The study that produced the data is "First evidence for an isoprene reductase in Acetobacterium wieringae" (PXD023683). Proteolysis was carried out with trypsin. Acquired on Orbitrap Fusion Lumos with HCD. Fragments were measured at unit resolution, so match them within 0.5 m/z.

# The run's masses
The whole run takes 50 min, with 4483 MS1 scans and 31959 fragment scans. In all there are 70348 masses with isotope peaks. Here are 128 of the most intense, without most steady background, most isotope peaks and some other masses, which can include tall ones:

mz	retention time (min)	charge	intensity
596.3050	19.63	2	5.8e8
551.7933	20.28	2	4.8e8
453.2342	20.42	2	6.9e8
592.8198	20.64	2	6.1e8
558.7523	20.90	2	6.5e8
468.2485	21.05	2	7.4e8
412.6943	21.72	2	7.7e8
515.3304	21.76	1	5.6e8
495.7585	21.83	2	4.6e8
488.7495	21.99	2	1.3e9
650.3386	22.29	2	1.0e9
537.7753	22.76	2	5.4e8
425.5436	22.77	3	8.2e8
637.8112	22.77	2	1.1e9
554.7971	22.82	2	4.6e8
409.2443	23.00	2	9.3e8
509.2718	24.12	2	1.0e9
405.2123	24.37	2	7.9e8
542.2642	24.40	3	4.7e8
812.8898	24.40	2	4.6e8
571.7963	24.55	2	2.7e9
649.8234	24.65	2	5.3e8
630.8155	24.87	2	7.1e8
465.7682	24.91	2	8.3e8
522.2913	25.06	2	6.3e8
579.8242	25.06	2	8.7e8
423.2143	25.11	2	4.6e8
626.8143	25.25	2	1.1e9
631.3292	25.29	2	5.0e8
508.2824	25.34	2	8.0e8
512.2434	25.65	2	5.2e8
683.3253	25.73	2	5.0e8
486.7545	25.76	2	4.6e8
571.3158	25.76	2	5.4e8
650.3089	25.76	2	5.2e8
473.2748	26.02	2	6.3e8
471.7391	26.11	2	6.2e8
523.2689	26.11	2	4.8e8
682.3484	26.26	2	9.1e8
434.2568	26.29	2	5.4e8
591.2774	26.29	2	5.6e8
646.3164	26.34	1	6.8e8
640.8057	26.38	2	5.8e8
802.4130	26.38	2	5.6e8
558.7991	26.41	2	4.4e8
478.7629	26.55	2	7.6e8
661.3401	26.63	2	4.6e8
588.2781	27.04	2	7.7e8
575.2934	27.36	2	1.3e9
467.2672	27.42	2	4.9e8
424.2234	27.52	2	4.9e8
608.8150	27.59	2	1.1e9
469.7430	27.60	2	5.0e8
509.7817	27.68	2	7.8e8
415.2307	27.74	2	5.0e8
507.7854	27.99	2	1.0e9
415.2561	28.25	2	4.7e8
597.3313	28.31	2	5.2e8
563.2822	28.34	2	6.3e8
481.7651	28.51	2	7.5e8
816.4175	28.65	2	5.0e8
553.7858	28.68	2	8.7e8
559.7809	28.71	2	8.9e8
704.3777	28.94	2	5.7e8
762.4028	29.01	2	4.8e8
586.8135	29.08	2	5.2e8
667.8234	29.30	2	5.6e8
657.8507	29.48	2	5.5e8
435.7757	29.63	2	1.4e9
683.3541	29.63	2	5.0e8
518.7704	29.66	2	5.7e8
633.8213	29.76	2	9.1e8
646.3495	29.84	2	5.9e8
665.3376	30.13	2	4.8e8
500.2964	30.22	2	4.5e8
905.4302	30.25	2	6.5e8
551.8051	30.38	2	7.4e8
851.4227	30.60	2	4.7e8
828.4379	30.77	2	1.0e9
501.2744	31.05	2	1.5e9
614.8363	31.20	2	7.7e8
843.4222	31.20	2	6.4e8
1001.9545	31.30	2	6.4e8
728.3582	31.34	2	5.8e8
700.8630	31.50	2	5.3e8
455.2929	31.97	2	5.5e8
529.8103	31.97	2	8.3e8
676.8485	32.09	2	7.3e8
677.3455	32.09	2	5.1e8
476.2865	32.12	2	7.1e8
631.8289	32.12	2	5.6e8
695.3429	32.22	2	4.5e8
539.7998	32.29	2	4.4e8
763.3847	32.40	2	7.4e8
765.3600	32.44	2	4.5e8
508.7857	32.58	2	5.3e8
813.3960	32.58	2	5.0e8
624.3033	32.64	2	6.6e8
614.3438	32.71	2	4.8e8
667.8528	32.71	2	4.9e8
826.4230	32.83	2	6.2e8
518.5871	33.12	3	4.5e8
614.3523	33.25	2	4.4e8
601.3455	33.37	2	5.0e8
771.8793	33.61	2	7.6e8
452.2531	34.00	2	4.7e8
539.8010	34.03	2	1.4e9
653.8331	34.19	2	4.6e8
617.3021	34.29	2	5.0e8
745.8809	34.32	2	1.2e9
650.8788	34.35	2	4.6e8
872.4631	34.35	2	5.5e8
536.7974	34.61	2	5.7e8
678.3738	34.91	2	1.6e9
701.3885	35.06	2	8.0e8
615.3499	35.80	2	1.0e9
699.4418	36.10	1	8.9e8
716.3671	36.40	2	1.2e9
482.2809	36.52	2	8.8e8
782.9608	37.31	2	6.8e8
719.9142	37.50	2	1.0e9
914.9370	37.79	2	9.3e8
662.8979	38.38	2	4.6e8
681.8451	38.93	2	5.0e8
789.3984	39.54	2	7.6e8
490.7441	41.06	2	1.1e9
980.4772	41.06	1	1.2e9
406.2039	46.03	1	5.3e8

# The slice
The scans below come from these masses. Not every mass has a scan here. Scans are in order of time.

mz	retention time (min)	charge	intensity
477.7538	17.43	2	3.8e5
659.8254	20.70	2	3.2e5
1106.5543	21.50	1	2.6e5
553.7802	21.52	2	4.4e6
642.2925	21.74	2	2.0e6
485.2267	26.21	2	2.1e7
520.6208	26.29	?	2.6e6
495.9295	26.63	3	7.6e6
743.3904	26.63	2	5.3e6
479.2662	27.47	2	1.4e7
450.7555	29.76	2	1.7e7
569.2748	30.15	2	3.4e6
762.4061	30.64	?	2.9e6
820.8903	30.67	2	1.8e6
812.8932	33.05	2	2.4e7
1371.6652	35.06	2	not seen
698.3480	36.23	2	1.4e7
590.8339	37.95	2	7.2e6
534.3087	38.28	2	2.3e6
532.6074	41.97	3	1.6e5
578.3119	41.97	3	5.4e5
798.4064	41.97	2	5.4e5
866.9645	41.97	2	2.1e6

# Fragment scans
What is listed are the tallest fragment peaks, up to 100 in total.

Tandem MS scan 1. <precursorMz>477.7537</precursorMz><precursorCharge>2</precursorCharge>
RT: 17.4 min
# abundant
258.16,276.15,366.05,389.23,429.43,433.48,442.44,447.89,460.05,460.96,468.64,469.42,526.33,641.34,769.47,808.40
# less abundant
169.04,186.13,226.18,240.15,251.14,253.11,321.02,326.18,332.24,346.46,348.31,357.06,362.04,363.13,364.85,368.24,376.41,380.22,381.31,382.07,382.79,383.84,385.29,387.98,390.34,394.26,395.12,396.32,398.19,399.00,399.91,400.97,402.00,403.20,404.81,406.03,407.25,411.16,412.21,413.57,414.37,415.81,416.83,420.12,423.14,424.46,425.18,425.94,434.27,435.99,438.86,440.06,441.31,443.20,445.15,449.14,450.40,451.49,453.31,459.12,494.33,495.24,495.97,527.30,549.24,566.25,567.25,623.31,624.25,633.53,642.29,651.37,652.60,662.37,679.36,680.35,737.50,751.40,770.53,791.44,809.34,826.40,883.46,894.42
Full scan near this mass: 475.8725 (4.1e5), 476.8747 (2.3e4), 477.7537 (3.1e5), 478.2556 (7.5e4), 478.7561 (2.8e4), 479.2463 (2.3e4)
Peptide: ANKN[Deamidated]HIEK (prob. 0.99)
Fragment annotation:
276.15 → y2
389.23 → y3
526.33 → y4
641.34 → y5
769.47 → y6
883.46 → y7
442.44 → y7++
186.13 → b2
566.25 → b5
679.36 → b6
808.40 → b7
258.16 → y2-H2O
169.04 → b2-NH3
412.21 → b4-NH3
549.24 → b5-NH3
662.37 → b6-NH3
468.64 → parent-H2O++
527.30 → y4 isotope
642.29 → y5 isotope
680.35 → b6 isotope
770.53 → y6 isotope
809.34 → b7 isotope

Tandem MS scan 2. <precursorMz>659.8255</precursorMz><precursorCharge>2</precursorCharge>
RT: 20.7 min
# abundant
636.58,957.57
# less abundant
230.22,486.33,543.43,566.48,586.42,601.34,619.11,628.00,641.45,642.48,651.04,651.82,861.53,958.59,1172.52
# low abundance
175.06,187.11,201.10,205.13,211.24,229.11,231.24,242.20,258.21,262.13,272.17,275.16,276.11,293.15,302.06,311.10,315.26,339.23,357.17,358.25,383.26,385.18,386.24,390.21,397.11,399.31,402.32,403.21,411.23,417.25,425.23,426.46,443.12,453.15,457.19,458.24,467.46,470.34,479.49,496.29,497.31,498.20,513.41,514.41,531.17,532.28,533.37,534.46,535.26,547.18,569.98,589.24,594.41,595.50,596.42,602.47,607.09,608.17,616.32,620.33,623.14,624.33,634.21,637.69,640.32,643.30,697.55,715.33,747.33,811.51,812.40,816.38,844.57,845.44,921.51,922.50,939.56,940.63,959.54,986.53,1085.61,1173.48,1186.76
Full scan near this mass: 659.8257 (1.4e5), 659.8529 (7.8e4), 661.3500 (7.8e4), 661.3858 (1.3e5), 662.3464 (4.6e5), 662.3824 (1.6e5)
Peptide: not identified

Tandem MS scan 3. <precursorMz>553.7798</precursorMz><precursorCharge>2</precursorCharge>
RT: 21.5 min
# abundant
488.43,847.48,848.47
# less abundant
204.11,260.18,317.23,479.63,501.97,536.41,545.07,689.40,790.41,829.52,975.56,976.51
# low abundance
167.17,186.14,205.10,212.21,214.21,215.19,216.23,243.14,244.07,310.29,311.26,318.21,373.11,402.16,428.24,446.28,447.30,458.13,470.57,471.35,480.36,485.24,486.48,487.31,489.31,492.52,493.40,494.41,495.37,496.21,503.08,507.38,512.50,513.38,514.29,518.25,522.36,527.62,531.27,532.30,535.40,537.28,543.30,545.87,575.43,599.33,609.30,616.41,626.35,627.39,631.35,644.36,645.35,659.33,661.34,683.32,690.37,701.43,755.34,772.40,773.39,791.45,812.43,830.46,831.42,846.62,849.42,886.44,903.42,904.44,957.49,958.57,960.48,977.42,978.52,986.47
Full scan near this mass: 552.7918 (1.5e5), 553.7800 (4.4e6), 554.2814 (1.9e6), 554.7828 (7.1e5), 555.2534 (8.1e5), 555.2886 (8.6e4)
Peptide: MKGTNEELGK (prob. 0.99)
Fragment annotation:
204.11 → y2
446.28 → y4
575.43 → y5
689.40 → y6
847.48 → y8
975.56 → y9
488.43 → y9++
260.18 → b2
903.42 → b8
960.48 → b9
186.14 → y2-H2O
829.52 → y8-H2O
243.14 → b2-NH3
644.36 → b6-NH3
317.23 → b3 or y3
790.41 → y7 or b7
545.07 → parent-H2O++
447.30 → y4 isotope
645.35 → b6-NH3 isotope
690.37 → y6 isotope
848.47 → y8 isotope
904.44 → b8 isotope
976.51 → y9 isotope

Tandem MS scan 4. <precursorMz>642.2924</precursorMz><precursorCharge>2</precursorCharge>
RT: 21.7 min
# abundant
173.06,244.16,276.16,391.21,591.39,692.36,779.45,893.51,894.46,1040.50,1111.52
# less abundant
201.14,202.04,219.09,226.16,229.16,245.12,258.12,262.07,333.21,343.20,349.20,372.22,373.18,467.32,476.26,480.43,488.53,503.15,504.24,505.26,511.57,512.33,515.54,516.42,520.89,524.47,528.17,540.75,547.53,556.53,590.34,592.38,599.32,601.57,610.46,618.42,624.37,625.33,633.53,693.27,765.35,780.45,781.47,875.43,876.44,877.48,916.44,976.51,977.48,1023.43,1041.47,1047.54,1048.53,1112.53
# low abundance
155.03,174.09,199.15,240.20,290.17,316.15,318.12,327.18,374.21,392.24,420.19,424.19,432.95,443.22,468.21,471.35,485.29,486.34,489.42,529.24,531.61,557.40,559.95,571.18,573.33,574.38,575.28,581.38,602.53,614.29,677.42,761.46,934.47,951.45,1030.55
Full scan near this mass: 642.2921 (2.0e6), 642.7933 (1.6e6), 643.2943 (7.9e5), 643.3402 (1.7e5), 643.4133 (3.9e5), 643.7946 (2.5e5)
Peptide: TAAM[Oxidation]NSTSIDEK (prob. 0.99)
Fragment annotation:
276.16 → y2
504.24 → y4
591.39 → y5
692.36 → y6
779.45 → y7
893.51 → y8
1040.50 → y9
520.89 → y9++
1111.52 → y10
556.53 → y10++
173.06 → b2
244.16 → b3
505.26 → b5
258.12 → y2-H2O
573.33 → y5-H2O
761.46 → y7-H2O
1023.43 → y9-NH3
155.03 → b2-H2O
226.16 → b3-H2O
575.28 → b6-NH3
391.21 → y3 or b4
875.43 → b9-H2O or y8-H2O
876.44 → b9-NH3 or y8-NH3
633.53 → parent-H2O++
592.38 → y5 isotope
780.45 → y7 isotope
894.46 → y8 isotope
1041.47 → y9 isotope
1112.53 → y10 isotope

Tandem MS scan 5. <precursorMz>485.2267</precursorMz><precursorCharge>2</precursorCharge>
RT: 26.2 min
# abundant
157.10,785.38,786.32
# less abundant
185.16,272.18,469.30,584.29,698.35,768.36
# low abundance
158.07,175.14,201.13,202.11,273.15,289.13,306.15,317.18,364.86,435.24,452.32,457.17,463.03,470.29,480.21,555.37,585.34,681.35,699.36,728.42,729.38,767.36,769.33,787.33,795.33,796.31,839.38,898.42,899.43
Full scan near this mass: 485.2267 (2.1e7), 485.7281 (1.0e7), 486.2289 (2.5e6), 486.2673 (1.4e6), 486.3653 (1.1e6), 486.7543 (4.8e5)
Peptide: AISNDYMR (prob. 0.99)
Fragment annotation:
175.14 → y1
306.15 → y2
469.30 → y3
584.29 → y4
698.35 → y5
785.38 → y6
185.16 → b2
272.18 → b3
795.33 → b7
452.32 → y3-NH3
768.36 → y6-NH3
157.10 → a2 or y1-H2O
470.29 → y3 isotope
585.34 → y4 isotope
699.36 → y5 isotope
769.33 → y6-NH3 isotope
786.32 → y6 isotope

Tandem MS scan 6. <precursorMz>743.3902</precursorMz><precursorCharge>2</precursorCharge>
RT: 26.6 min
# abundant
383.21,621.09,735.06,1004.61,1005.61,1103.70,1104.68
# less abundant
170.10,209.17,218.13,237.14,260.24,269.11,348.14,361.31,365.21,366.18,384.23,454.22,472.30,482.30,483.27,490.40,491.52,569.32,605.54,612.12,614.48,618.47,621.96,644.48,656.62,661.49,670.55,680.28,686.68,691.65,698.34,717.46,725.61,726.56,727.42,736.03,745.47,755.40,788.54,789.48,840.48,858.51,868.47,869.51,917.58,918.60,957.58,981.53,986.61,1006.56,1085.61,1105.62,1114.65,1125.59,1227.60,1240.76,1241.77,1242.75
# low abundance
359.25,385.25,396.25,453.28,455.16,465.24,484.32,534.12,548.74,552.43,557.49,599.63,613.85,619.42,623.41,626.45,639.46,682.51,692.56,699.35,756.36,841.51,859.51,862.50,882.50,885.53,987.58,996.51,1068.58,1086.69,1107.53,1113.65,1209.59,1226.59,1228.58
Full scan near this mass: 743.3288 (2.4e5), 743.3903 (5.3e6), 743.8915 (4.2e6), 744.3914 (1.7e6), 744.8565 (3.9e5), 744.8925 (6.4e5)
Peptide: NMHVSEGLKETLK (prob. 0.99)
Fragment annotation:
260.24 → y2
361.31 → y3
490.40 → y4
618.47 → y5
788.54 → y7
917.58 → y8
1004.61 → y9
1103.70 → y10
1240.76 → y11
621.09 → y11++
686.68 → y12++
383.21 → b3
482.30 → b4
569.32 → b5
698.34 → b6
755.40 → b7
868.47 → b8
996.51 → b9
1125.59 → b10
1226.59 → b11
472.30 → y4-H2O
986.61 → y9-H2O
1085.61 → y10-H2O
612.12 → y11-H2O++
365.21 → b3-H2O
465.24 → b4-NH3
680.28 → b6-H2O
1107.53 → b10-H2O
1209.59 → b11-NH3
218.13 → a2
454.22 → a4
840.48 → a8
384.23 → b3 isotope
483.27 → b4 isotope
491.52 → y4 isotope
619.42 → y5 isotope
699.35 → b6 isotope
756.36 → b7 isotope
789.48 → y7 isotope
869.51 → b8 isotope
918.60 → y8 isotope
1005.61 → y9 isotope
1104.68 → y10 isotope
1241.77 → y11 isotope

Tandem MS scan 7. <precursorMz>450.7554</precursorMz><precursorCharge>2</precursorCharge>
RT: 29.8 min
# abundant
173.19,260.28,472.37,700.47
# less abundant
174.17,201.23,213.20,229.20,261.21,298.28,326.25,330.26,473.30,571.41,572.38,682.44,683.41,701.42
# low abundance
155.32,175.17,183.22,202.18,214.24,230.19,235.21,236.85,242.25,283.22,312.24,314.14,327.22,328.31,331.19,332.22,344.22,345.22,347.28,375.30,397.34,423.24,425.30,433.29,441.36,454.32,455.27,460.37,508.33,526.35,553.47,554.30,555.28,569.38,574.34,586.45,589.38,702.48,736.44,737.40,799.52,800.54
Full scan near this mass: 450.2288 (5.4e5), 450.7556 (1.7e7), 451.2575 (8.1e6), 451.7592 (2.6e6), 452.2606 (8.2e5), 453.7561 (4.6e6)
Peptide: TVEVPDIK (prob. 0.99)
Fragment annotation:
260.28 → y2
375.30 → y3
472.37 → y4
571.41 → y5
700.47 → y6
799.52 → y7
201.23 → b2
330.26 → b3
242.25 → y2-H2O
454.32 → y4-H2O
554.30 → y5-NH3
682.44 → y6-H2O
183.22 → b2-H2O
312.24 → b3-H2O
736.44 → b7-H2O
173.19 → a2
473.30 → y4 isotope
555.28 → y5-NH3 isotope
572.38 → y5 isotope
701.42 → y6 isotope
737.40 → b7-H2O isotope
800.54 → y7 isotope

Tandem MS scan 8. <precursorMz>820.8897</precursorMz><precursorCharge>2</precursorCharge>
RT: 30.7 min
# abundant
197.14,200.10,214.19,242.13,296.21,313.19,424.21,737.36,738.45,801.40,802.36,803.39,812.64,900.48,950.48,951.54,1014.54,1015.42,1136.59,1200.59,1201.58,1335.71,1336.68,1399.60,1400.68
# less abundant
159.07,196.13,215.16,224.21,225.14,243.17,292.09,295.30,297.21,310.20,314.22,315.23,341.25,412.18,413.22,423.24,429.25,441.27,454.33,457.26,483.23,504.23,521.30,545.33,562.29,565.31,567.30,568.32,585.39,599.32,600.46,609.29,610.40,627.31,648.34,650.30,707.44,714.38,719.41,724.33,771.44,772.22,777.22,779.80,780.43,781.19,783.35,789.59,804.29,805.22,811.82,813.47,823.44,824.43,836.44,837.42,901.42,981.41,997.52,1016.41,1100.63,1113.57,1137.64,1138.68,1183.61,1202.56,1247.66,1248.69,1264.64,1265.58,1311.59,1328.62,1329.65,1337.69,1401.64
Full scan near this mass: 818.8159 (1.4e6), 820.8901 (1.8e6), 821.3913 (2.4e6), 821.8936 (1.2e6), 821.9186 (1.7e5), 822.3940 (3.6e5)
Peptide: QIAQWNVSEQM[Oxidation]YK (prob. 0.99)
Fragment annotation:
310.20 → y2
457.26 → y3
585.39 → y4
714.38 → y5
801.40 → y6
900.48 → y7
1014.54 → y8
1200.59 → y9
1328.62 → y10
1399.60 → y11
242.13 → b2
313.19 → b3
441.27 → b4
627.31 → b5
567.30 → y4-H2O
568.32 → y4-NH3
783.35 → y6-H2O
997.52 → y8-NH3
1311.59 → y10-NH3
224.21 → b2-H2O
295.30 → b3-H2O
296.21 → b3-NH3
423.24 → b4-H2O
424.21 → b4-NH3
609.29 → b5-H2O
610.40 → b5-NH3
823.44 → b7-NH3
214.19 → a2
599.32 → a5
811.82 → parent-H2O++
159.07 → Imm-W
802.36 → y6 isotope
824.43 → b7-NH3 isotope
901.42 → y7 isotope
1015.42 → y8 isotope
1201.58 → y9 isotope
1329.65 → y10 isotope
1400.68 → y11 isotope

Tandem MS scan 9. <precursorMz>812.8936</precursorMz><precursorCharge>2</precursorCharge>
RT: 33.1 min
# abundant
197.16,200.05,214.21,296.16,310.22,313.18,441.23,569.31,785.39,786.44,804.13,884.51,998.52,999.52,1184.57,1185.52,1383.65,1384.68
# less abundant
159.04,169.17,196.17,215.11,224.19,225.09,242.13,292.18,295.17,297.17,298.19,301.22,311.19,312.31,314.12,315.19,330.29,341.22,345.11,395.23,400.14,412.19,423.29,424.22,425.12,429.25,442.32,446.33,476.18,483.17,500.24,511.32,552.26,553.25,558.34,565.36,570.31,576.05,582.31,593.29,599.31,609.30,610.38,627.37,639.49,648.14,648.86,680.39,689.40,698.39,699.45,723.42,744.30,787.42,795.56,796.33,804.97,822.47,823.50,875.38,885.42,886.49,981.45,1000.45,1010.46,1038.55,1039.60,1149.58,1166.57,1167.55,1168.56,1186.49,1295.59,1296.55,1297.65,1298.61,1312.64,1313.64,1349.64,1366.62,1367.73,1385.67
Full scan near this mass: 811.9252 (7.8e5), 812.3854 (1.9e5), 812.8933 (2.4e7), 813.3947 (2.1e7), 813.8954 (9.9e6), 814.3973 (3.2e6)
Against scan 8, this peptide measures about 15.99 Da lighter. Shared peaks include that scan's b2, b3, b5 and y2. Shifted by that mass: scan 8's y4 to 569.31, y5 to 698.39, y6 to 785.39, y7 to 884.51, y8 to 998.52.
Peptide: QIAQWNVSEQMYK (prob. 0.99)
Fragment annotation:
310.22 → y2
569.31 → y4
698.39 → y5
785.39 → y6
884.51 → y7
998.52 → y8
1184.57 → y9
1312.64 → y10
1383.65 → y11
242.13 → b2
313.18 → b3
627.37 → b5
292.18 → y2-H2O
552.26 → y4-NH3
680.39 → y5-H2O
981.45 → y8-NH3
1295.59 → y10-NH3
1366.62 → y11-NH3
224.19 → b2-H2O
295.17 → b3-H2O
296.16 → b3-NH3
423.29 → b4-H2O
609.30 → b5-H2O
610.38 → b5-NH3
723.42 → b6-H2O
822.47 → b7-H2O
823.50 → b7-NH3
1038.55 → b9-H2O
214.21 → a2
599.31 → a5
441.23 → y3 or b4
1166.57 → b10-H2O or y9-H2O
1167.55 → b10-NH3 or y9-NH3
804.13 → parent-H2O++
159.04 → Imm-W
570.31 → y4 isotope
699.45 → y5 isotope
786.44 → y6 isotope
885.42 → y7 isotope
999.52 → y8 isotope
1185.52 → y9 isotope
1296.55 → y10-NH3 isotope
1313.64 → y10 isotope
1367.73 → y11-NH3 isotope
1384.68 → y11 isotope

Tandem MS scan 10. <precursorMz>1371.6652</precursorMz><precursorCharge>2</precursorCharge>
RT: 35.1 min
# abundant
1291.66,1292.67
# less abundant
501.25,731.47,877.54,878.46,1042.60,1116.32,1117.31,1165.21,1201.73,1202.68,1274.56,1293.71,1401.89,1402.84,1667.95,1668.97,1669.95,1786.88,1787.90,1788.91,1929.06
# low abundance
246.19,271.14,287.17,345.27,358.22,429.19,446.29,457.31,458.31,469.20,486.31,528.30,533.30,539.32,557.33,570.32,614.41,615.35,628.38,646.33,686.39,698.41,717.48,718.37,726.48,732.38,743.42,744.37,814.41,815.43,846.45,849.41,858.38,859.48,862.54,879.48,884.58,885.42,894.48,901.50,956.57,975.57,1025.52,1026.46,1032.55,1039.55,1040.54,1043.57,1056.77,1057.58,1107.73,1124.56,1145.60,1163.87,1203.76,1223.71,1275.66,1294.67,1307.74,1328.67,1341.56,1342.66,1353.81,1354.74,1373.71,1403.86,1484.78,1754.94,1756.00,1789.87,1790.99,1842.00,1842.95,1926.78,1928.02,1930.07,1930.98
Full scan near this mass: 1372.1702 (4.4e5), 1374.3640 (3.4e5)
Peptide: SQAAQAADASSSPANPAPELM[Oxidation]GSEIVVK (prob. 0.65); or SQAAQAADASSSP[Oxidation]ANPAPELMGSEIVVK (prob. 0.20); or anything else (prob. 0.15)
Fragment annotation (top candidate):
246.19 → y2
345.27 → y3
731.47 → y7
1667.95 → y16
1754.94 → y17
1842.00 → y18
1929.06 → y19
287.17 → b3
358.22 → b4
486.31 → b5
557.33 → b6
628.38 → b7
743.42 → b8
814.41 → b9
901.50 → b10
570.32 → y5-NH3
469.20 → b5-NH3
539.32 → b6-H2O
726.48 → b8-NH3
732.38 → y7 isotope
1668.97 → y16 isotope
1756.00 → y17 isotope
1842.95 → y18 isotope
1930.07 → y19 isotope

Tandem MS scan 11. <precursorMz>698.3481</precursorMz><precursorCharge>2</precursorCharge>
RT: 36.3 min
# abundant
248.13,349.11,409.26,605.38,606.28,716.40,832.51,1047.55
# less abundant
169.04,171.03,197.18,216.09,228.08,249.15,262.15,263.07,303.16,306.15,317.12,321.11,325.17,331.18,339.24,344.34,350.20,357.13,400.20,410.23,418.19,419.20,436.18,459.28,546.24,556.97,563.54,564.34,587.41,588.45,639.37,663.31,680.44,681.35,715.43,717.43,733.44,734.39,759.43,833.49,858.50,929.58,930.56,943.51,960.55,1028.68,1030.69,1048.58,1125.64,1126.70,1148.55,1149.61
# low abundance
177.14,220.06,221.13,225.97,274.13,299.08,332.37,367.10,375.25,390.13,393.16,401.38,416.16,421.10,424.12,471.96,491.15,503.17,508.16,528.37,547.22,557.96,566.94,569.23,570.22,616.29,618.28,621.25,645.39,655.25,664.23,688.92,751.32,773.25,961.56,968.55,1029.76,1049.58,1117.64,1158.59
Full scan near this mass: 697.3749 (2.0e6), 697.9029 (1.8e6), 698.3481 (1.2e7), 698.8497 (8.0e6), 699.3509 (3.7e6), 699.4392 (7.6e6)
Peptide: [Carbamyl]-GFTSQVQPVFDK (prob. 0.85); or anything else (prob. 0.15)
Fragment annotation:
262.15 → y2
409.26 → y3
605.38 → y5
733.44 → y6
832.51 → y7
960.55 → y8
1047.55 → y9
1148.55 → y10
248.13 → b2
349.11 → b3
436.18 → b4
663.31 → b6
587.41 → y5-H2O
715.43 → y6-H2O
716.40 → y6-NH3
943.51 → y8-NH3
639.37 → y11-H2O++
331.18 → b3-H2O
418.19 → b4-H2O
546.24 → b5-H2O
645.39 → b6-H2O
1117.64 → b10-NH3
220.06 → a2
321.11 → a3
350.20 → b3 isotope
410.23 → y3 isotope
606.28 → y5 isotope
664.23 → b6 isotope
717.43 → y6-NH3 isotope
734.39 → y6 isotope
833.49 → y7 isotope
961.56 → y8 isotope
1048.58 → y9 isotope
1149.61 → y10 isotope

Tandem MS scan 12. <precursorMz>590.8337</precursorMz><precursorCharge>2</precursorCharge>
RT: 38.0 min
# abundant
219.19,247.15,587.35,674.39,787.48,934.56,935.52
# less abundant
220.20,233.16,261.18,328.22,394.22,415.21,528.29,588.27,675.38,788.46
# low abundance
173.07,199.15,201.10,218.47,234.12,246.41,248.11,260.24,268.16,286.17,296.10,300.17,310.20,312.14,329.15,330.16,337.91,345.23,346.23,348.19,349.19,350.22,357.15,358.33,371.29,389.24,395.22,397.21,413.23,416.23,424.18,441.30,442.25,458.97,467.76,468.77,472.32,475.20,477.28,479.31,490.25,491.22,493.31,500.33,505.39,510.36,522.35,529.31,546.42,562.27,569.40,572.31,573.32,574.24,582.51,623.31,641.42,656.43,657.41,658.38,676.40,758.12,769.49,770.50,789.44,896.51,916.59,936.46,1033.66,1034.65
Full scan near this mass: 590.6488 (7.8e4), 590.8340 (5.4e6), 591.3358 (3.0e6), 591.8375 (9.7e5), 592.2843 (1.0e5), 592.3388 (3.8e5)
Peptide: FVFISPTELK (prob. 0.99)
Fragment annotation:
260.24 → y2
389.24 → y3
587.35 → y5
674.39 → y6
787.48 → y7
934.56 → y8
1033.66 → y9
247.15 → b2
394.22 → b3
371.29 → y3-H2O
569.40 → y5-H2O
656.43 → y6-H2O
916.59 → y8-H2O
219.19 → a2
395.22 → b3 isotope
588.27 → y5 isotope
675.38 → y6 isotope
788.46 → y7 isotope
935.52 → y8 isotope

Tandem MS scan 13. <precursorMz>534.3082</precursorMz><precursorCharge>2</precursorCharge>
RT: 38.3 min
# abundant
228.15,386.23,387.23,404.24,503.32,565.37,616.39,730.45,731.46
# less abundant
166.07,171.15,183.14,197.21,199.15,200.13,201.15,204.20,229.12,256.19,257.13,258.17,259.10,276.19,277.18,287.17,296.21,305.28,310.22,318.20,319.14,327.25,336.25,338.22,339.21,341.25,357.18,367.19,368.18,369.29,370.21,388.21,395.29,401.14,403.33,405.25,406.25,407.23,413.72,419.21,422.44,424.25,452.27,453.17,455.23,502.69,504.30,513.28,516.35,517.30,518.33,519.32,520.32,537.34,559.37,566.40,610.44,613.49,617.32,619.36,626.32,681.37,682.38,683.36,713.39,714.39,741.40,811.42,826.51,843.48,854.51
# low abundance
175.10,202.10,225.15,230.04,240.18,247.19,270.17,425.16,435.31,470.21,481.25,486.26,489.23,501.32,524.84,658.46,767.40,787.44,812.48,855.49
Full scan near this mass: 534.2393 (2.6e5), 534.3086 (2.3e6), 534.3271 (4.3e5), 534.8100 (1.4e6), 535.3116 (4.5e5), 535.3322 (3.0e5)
Peptide: [Gln->pyro-Glu]-QLINIVQEK (prob. 0.99)
Fragment annotation:
276.19 → y2
404.24 → y3
503.32 → y4
616.39 → y5
730.45 → y6
843.48 → y7
225.15 → b2
338.22 → b3
452.27 → b4
565.37 → b5
258.17 → y2-H2O
386.23 → y3-H2O
486.26 → y4-NH3
713.39 → y6-NH3
826.51 → y7-NH3
435.31 → b4-NH3
197.21 → a2
310.22 → a3
424.25 → a4
537.34 → a5
453.17 → b4 isotope
504.30 → y4 isotope
566.40 → b5 isotope
617.32 → y5 isotope
714.39 → y6-NH3 isotope
731.46 → y6 isotope

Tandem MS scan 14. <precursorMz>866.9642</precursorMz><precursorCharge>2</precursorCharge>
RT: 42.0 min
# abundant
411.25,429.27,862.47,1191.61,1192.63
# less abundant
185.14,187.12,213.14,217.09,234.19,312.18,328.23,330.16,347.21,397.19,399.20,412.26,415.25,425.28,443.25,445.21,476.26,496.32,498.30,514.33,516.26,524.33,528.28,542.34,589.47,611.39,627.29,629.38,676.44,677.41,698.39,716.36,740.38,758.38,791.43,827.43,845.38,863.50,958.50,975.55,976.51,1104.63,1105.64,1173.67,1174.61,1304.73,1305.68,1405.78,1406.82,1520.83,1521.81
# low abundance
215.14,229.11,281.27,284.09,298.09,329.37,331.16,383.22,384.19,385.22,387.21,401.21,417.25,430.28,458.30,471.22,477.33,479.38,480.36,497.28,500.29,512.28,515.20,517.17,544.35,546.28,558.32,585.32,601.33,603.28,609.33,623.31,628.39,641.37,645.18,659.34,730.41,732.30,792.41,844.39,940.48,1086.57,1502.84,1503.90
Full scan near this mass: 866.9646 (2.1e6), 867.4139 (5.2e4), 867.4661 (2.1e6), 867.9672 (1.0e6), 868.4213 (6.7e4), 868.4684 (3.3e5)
Peptide: VLDTISEIADSLEISK (prob. 0.99)
Fragment annotation:
234.19 → y2
347.21 → y3
476.26 → y4
589.47 → y5
676.44 → y6
791.43 → y7
862.47 → y8
975.55 → y9
1104.63 → y10
1191.61 → y11
1304.73 → y12
1405.78 → y13
1520.83 → y14
213.14 → b2
328.23 → b3
429.27 → b4
542.34 → b5
629.38 → b6
758.38 → b7
217.09 → y2-NH3
330.16 → y3-NH3
458.30 → y4-H2O
659.34 → y6-NH3
844.39 → y8-H2O
845.38 → y8-NH3
958.50 → y9-NH3
1086.57 → y10-H2O
1173.67 → y11-H2O
1502.84 → y14-H2O
411.25 → b4-H2O
524.33 → b5-H2O
611.39 → b6-H2O
740.38 → b7-H2O
185.14 → a2
401.21 → a4
514.33 → a5
601.33 → a6
730.41 → a7
430.28 → b4 isotope
477.33 → y4 isotope
677.41 → y6 isotope
792.41 → y7 isotope
863.50 → y8 isotope
976.51 → y9 isotope
1105.64 → y10 isotope
1192.63 → y11 isotope
1305.68 → y12 isotope
1406.82 → y13 isotope
1503.90 → y14-H2O isotope
1521.81 → y14 isotope

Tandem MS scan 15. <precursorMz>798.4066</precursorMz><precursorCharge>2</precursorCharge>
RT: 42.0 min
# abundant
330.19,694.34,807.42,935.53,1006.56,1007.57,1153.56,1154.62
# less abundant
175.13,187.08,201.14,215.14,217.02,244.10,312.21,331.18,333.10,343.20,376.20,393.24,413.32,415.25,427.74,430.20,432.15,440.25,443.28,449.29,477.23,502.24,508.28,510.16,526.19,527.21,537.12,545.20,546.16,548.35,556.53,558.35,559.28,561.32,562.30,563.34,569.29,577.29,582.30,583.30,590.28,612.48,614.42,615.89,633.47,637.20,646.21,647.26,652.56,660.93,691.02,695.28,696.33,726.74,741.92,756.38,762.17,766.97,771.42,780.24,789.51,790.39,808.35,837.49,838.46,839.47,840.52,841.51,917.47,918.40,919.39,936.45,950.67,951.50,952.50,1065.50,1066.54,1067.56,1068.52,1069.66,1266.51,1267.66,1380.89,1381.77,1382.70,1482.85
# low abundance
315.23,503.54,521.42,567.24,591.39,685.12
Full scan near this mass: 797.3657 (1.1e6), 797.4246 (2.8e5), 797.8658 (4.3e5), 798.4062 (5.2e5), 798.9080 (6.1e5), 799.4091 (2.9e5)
Peptide: ITDIFAQLGEDAFR (prob. 0.99)
Fragment annotation:
175.13 → y1
393.24 → y3
508.28 → y4
637.20 → y5
694.34 → y6
807.42 → y7
935.53 → y8
1006.56 → y9
1153.56 → y10
577.29 → y10++
1381.77 → y12
1482.85 → y13
741.92 → y13++
215.14 → b2
330.19 → b3
443.28 → b4
590.28 → b5
376.20 → y3-NH3
917.47 → y8-H2O
918.40 → y8-NH3
312.21 → b3-H2O
771.42 → b7-H2O
187.08 → a2
415.25 → a4
562.30 → a5
633.47 → a6
695.28 → y6 isotope
808.35 → y7 isotope
919.39 → y8-NH3 isotope
936.45 → y8 isotope
1007.57 → y9 isotope
1154.62 → y10 isotope
1382.70 → y12 isotope

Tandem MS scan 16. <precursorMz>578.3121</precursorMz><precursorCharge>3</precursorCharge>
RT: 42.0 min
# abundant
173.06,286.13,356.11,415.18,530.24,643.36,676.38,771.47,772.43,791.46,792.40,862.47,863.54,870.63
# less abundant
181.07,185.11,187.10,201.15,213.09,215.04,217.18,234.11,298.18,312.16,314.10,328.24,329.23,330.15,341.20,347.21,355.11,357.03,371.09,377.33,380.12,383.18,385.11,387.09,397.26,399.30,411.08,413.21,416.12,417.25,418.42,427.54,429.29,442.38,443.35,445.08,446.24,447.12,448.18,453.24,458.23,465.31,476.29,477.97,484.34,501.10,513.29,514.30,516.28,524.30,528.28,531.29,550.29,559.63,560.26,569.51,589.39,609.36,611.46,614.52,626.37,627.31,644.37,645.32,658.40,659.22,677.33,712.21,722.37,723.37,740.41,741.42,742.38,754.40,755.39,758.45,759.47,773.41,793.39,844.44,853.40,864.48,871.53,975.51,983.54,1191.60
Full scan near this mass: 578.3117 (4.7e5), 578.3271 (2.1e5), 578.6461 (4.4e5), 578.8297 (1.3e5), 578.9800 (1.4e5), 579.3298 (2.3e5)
Same neutral mass as scan 14, at another charge and at about the same time. The peaks in common include scan 14's y3, y4, y5, y6, y7, y8, y9 and y11.
Peptide: VLDTISEIADSLEISK (prob. 0.99)
Fragment annotation:
234.11 → y2
347.21 → y3
476.29 → y4
589.39 → y5
676.38 → y6
791.46 → y7
862.47 → y8
975.51 → y9
1191.60 → y11
213.09 → b2
328.24 → b3
429.29 → b4
758.45 → b7
217.18 → y2-NH3
458.23 → y4-H2O
658.40 → y6-H2O
524.30 → b5-H2O
740.41 → b7-H2O
677.33 → y6 isotope
741.42 → b7-H2O isotope
792.40 → y7 isotope
863.54 → y8 isotope

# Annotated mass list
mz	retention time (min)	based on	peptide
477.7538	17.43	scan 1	ANKN[Deamidated]HIEK
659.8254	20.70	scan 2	unlabelled
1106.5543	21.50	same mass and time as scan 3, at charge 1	MKGTNEELGK
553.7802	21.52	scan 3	MKGTNEELGK
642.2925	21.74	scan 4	TAAM[Oxidation]NSTSIDEK
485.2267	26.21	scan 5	AISNDYMR
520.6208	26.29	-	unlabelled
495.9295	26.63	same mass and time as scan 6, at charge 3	NMHVSEGLKETLK
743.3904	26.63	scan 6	NMHVSEGLKETLK
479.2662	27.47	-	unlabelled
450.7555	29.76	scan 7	TVEVPDIK
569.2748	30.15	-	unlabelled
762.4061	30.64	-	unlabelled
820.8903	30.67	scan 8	QIAQWNVSEQM[Oxidation]YK
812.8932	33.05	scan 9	QIAQWNVSEQMYK
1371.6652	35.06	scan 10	SQAAQAADASSSPANPAPELM[Oxidation]GSEIVVK (site uncertain)
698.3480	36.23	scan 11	[Carbamyl]-GFTSQVQPVFDK
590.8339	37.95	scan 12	FVFISPTELK
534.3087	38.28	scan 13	[Gln->pyro-Glu]-QLINIVQEK
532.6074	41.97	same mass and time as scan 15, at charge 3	ITDIFAQLGEDAFR
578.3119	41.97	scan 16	VLDTISEIADSLEISK
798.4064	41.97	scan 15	ITDIFAQLGEDAFR
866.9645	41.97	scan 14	VLDTISEIADSLEISK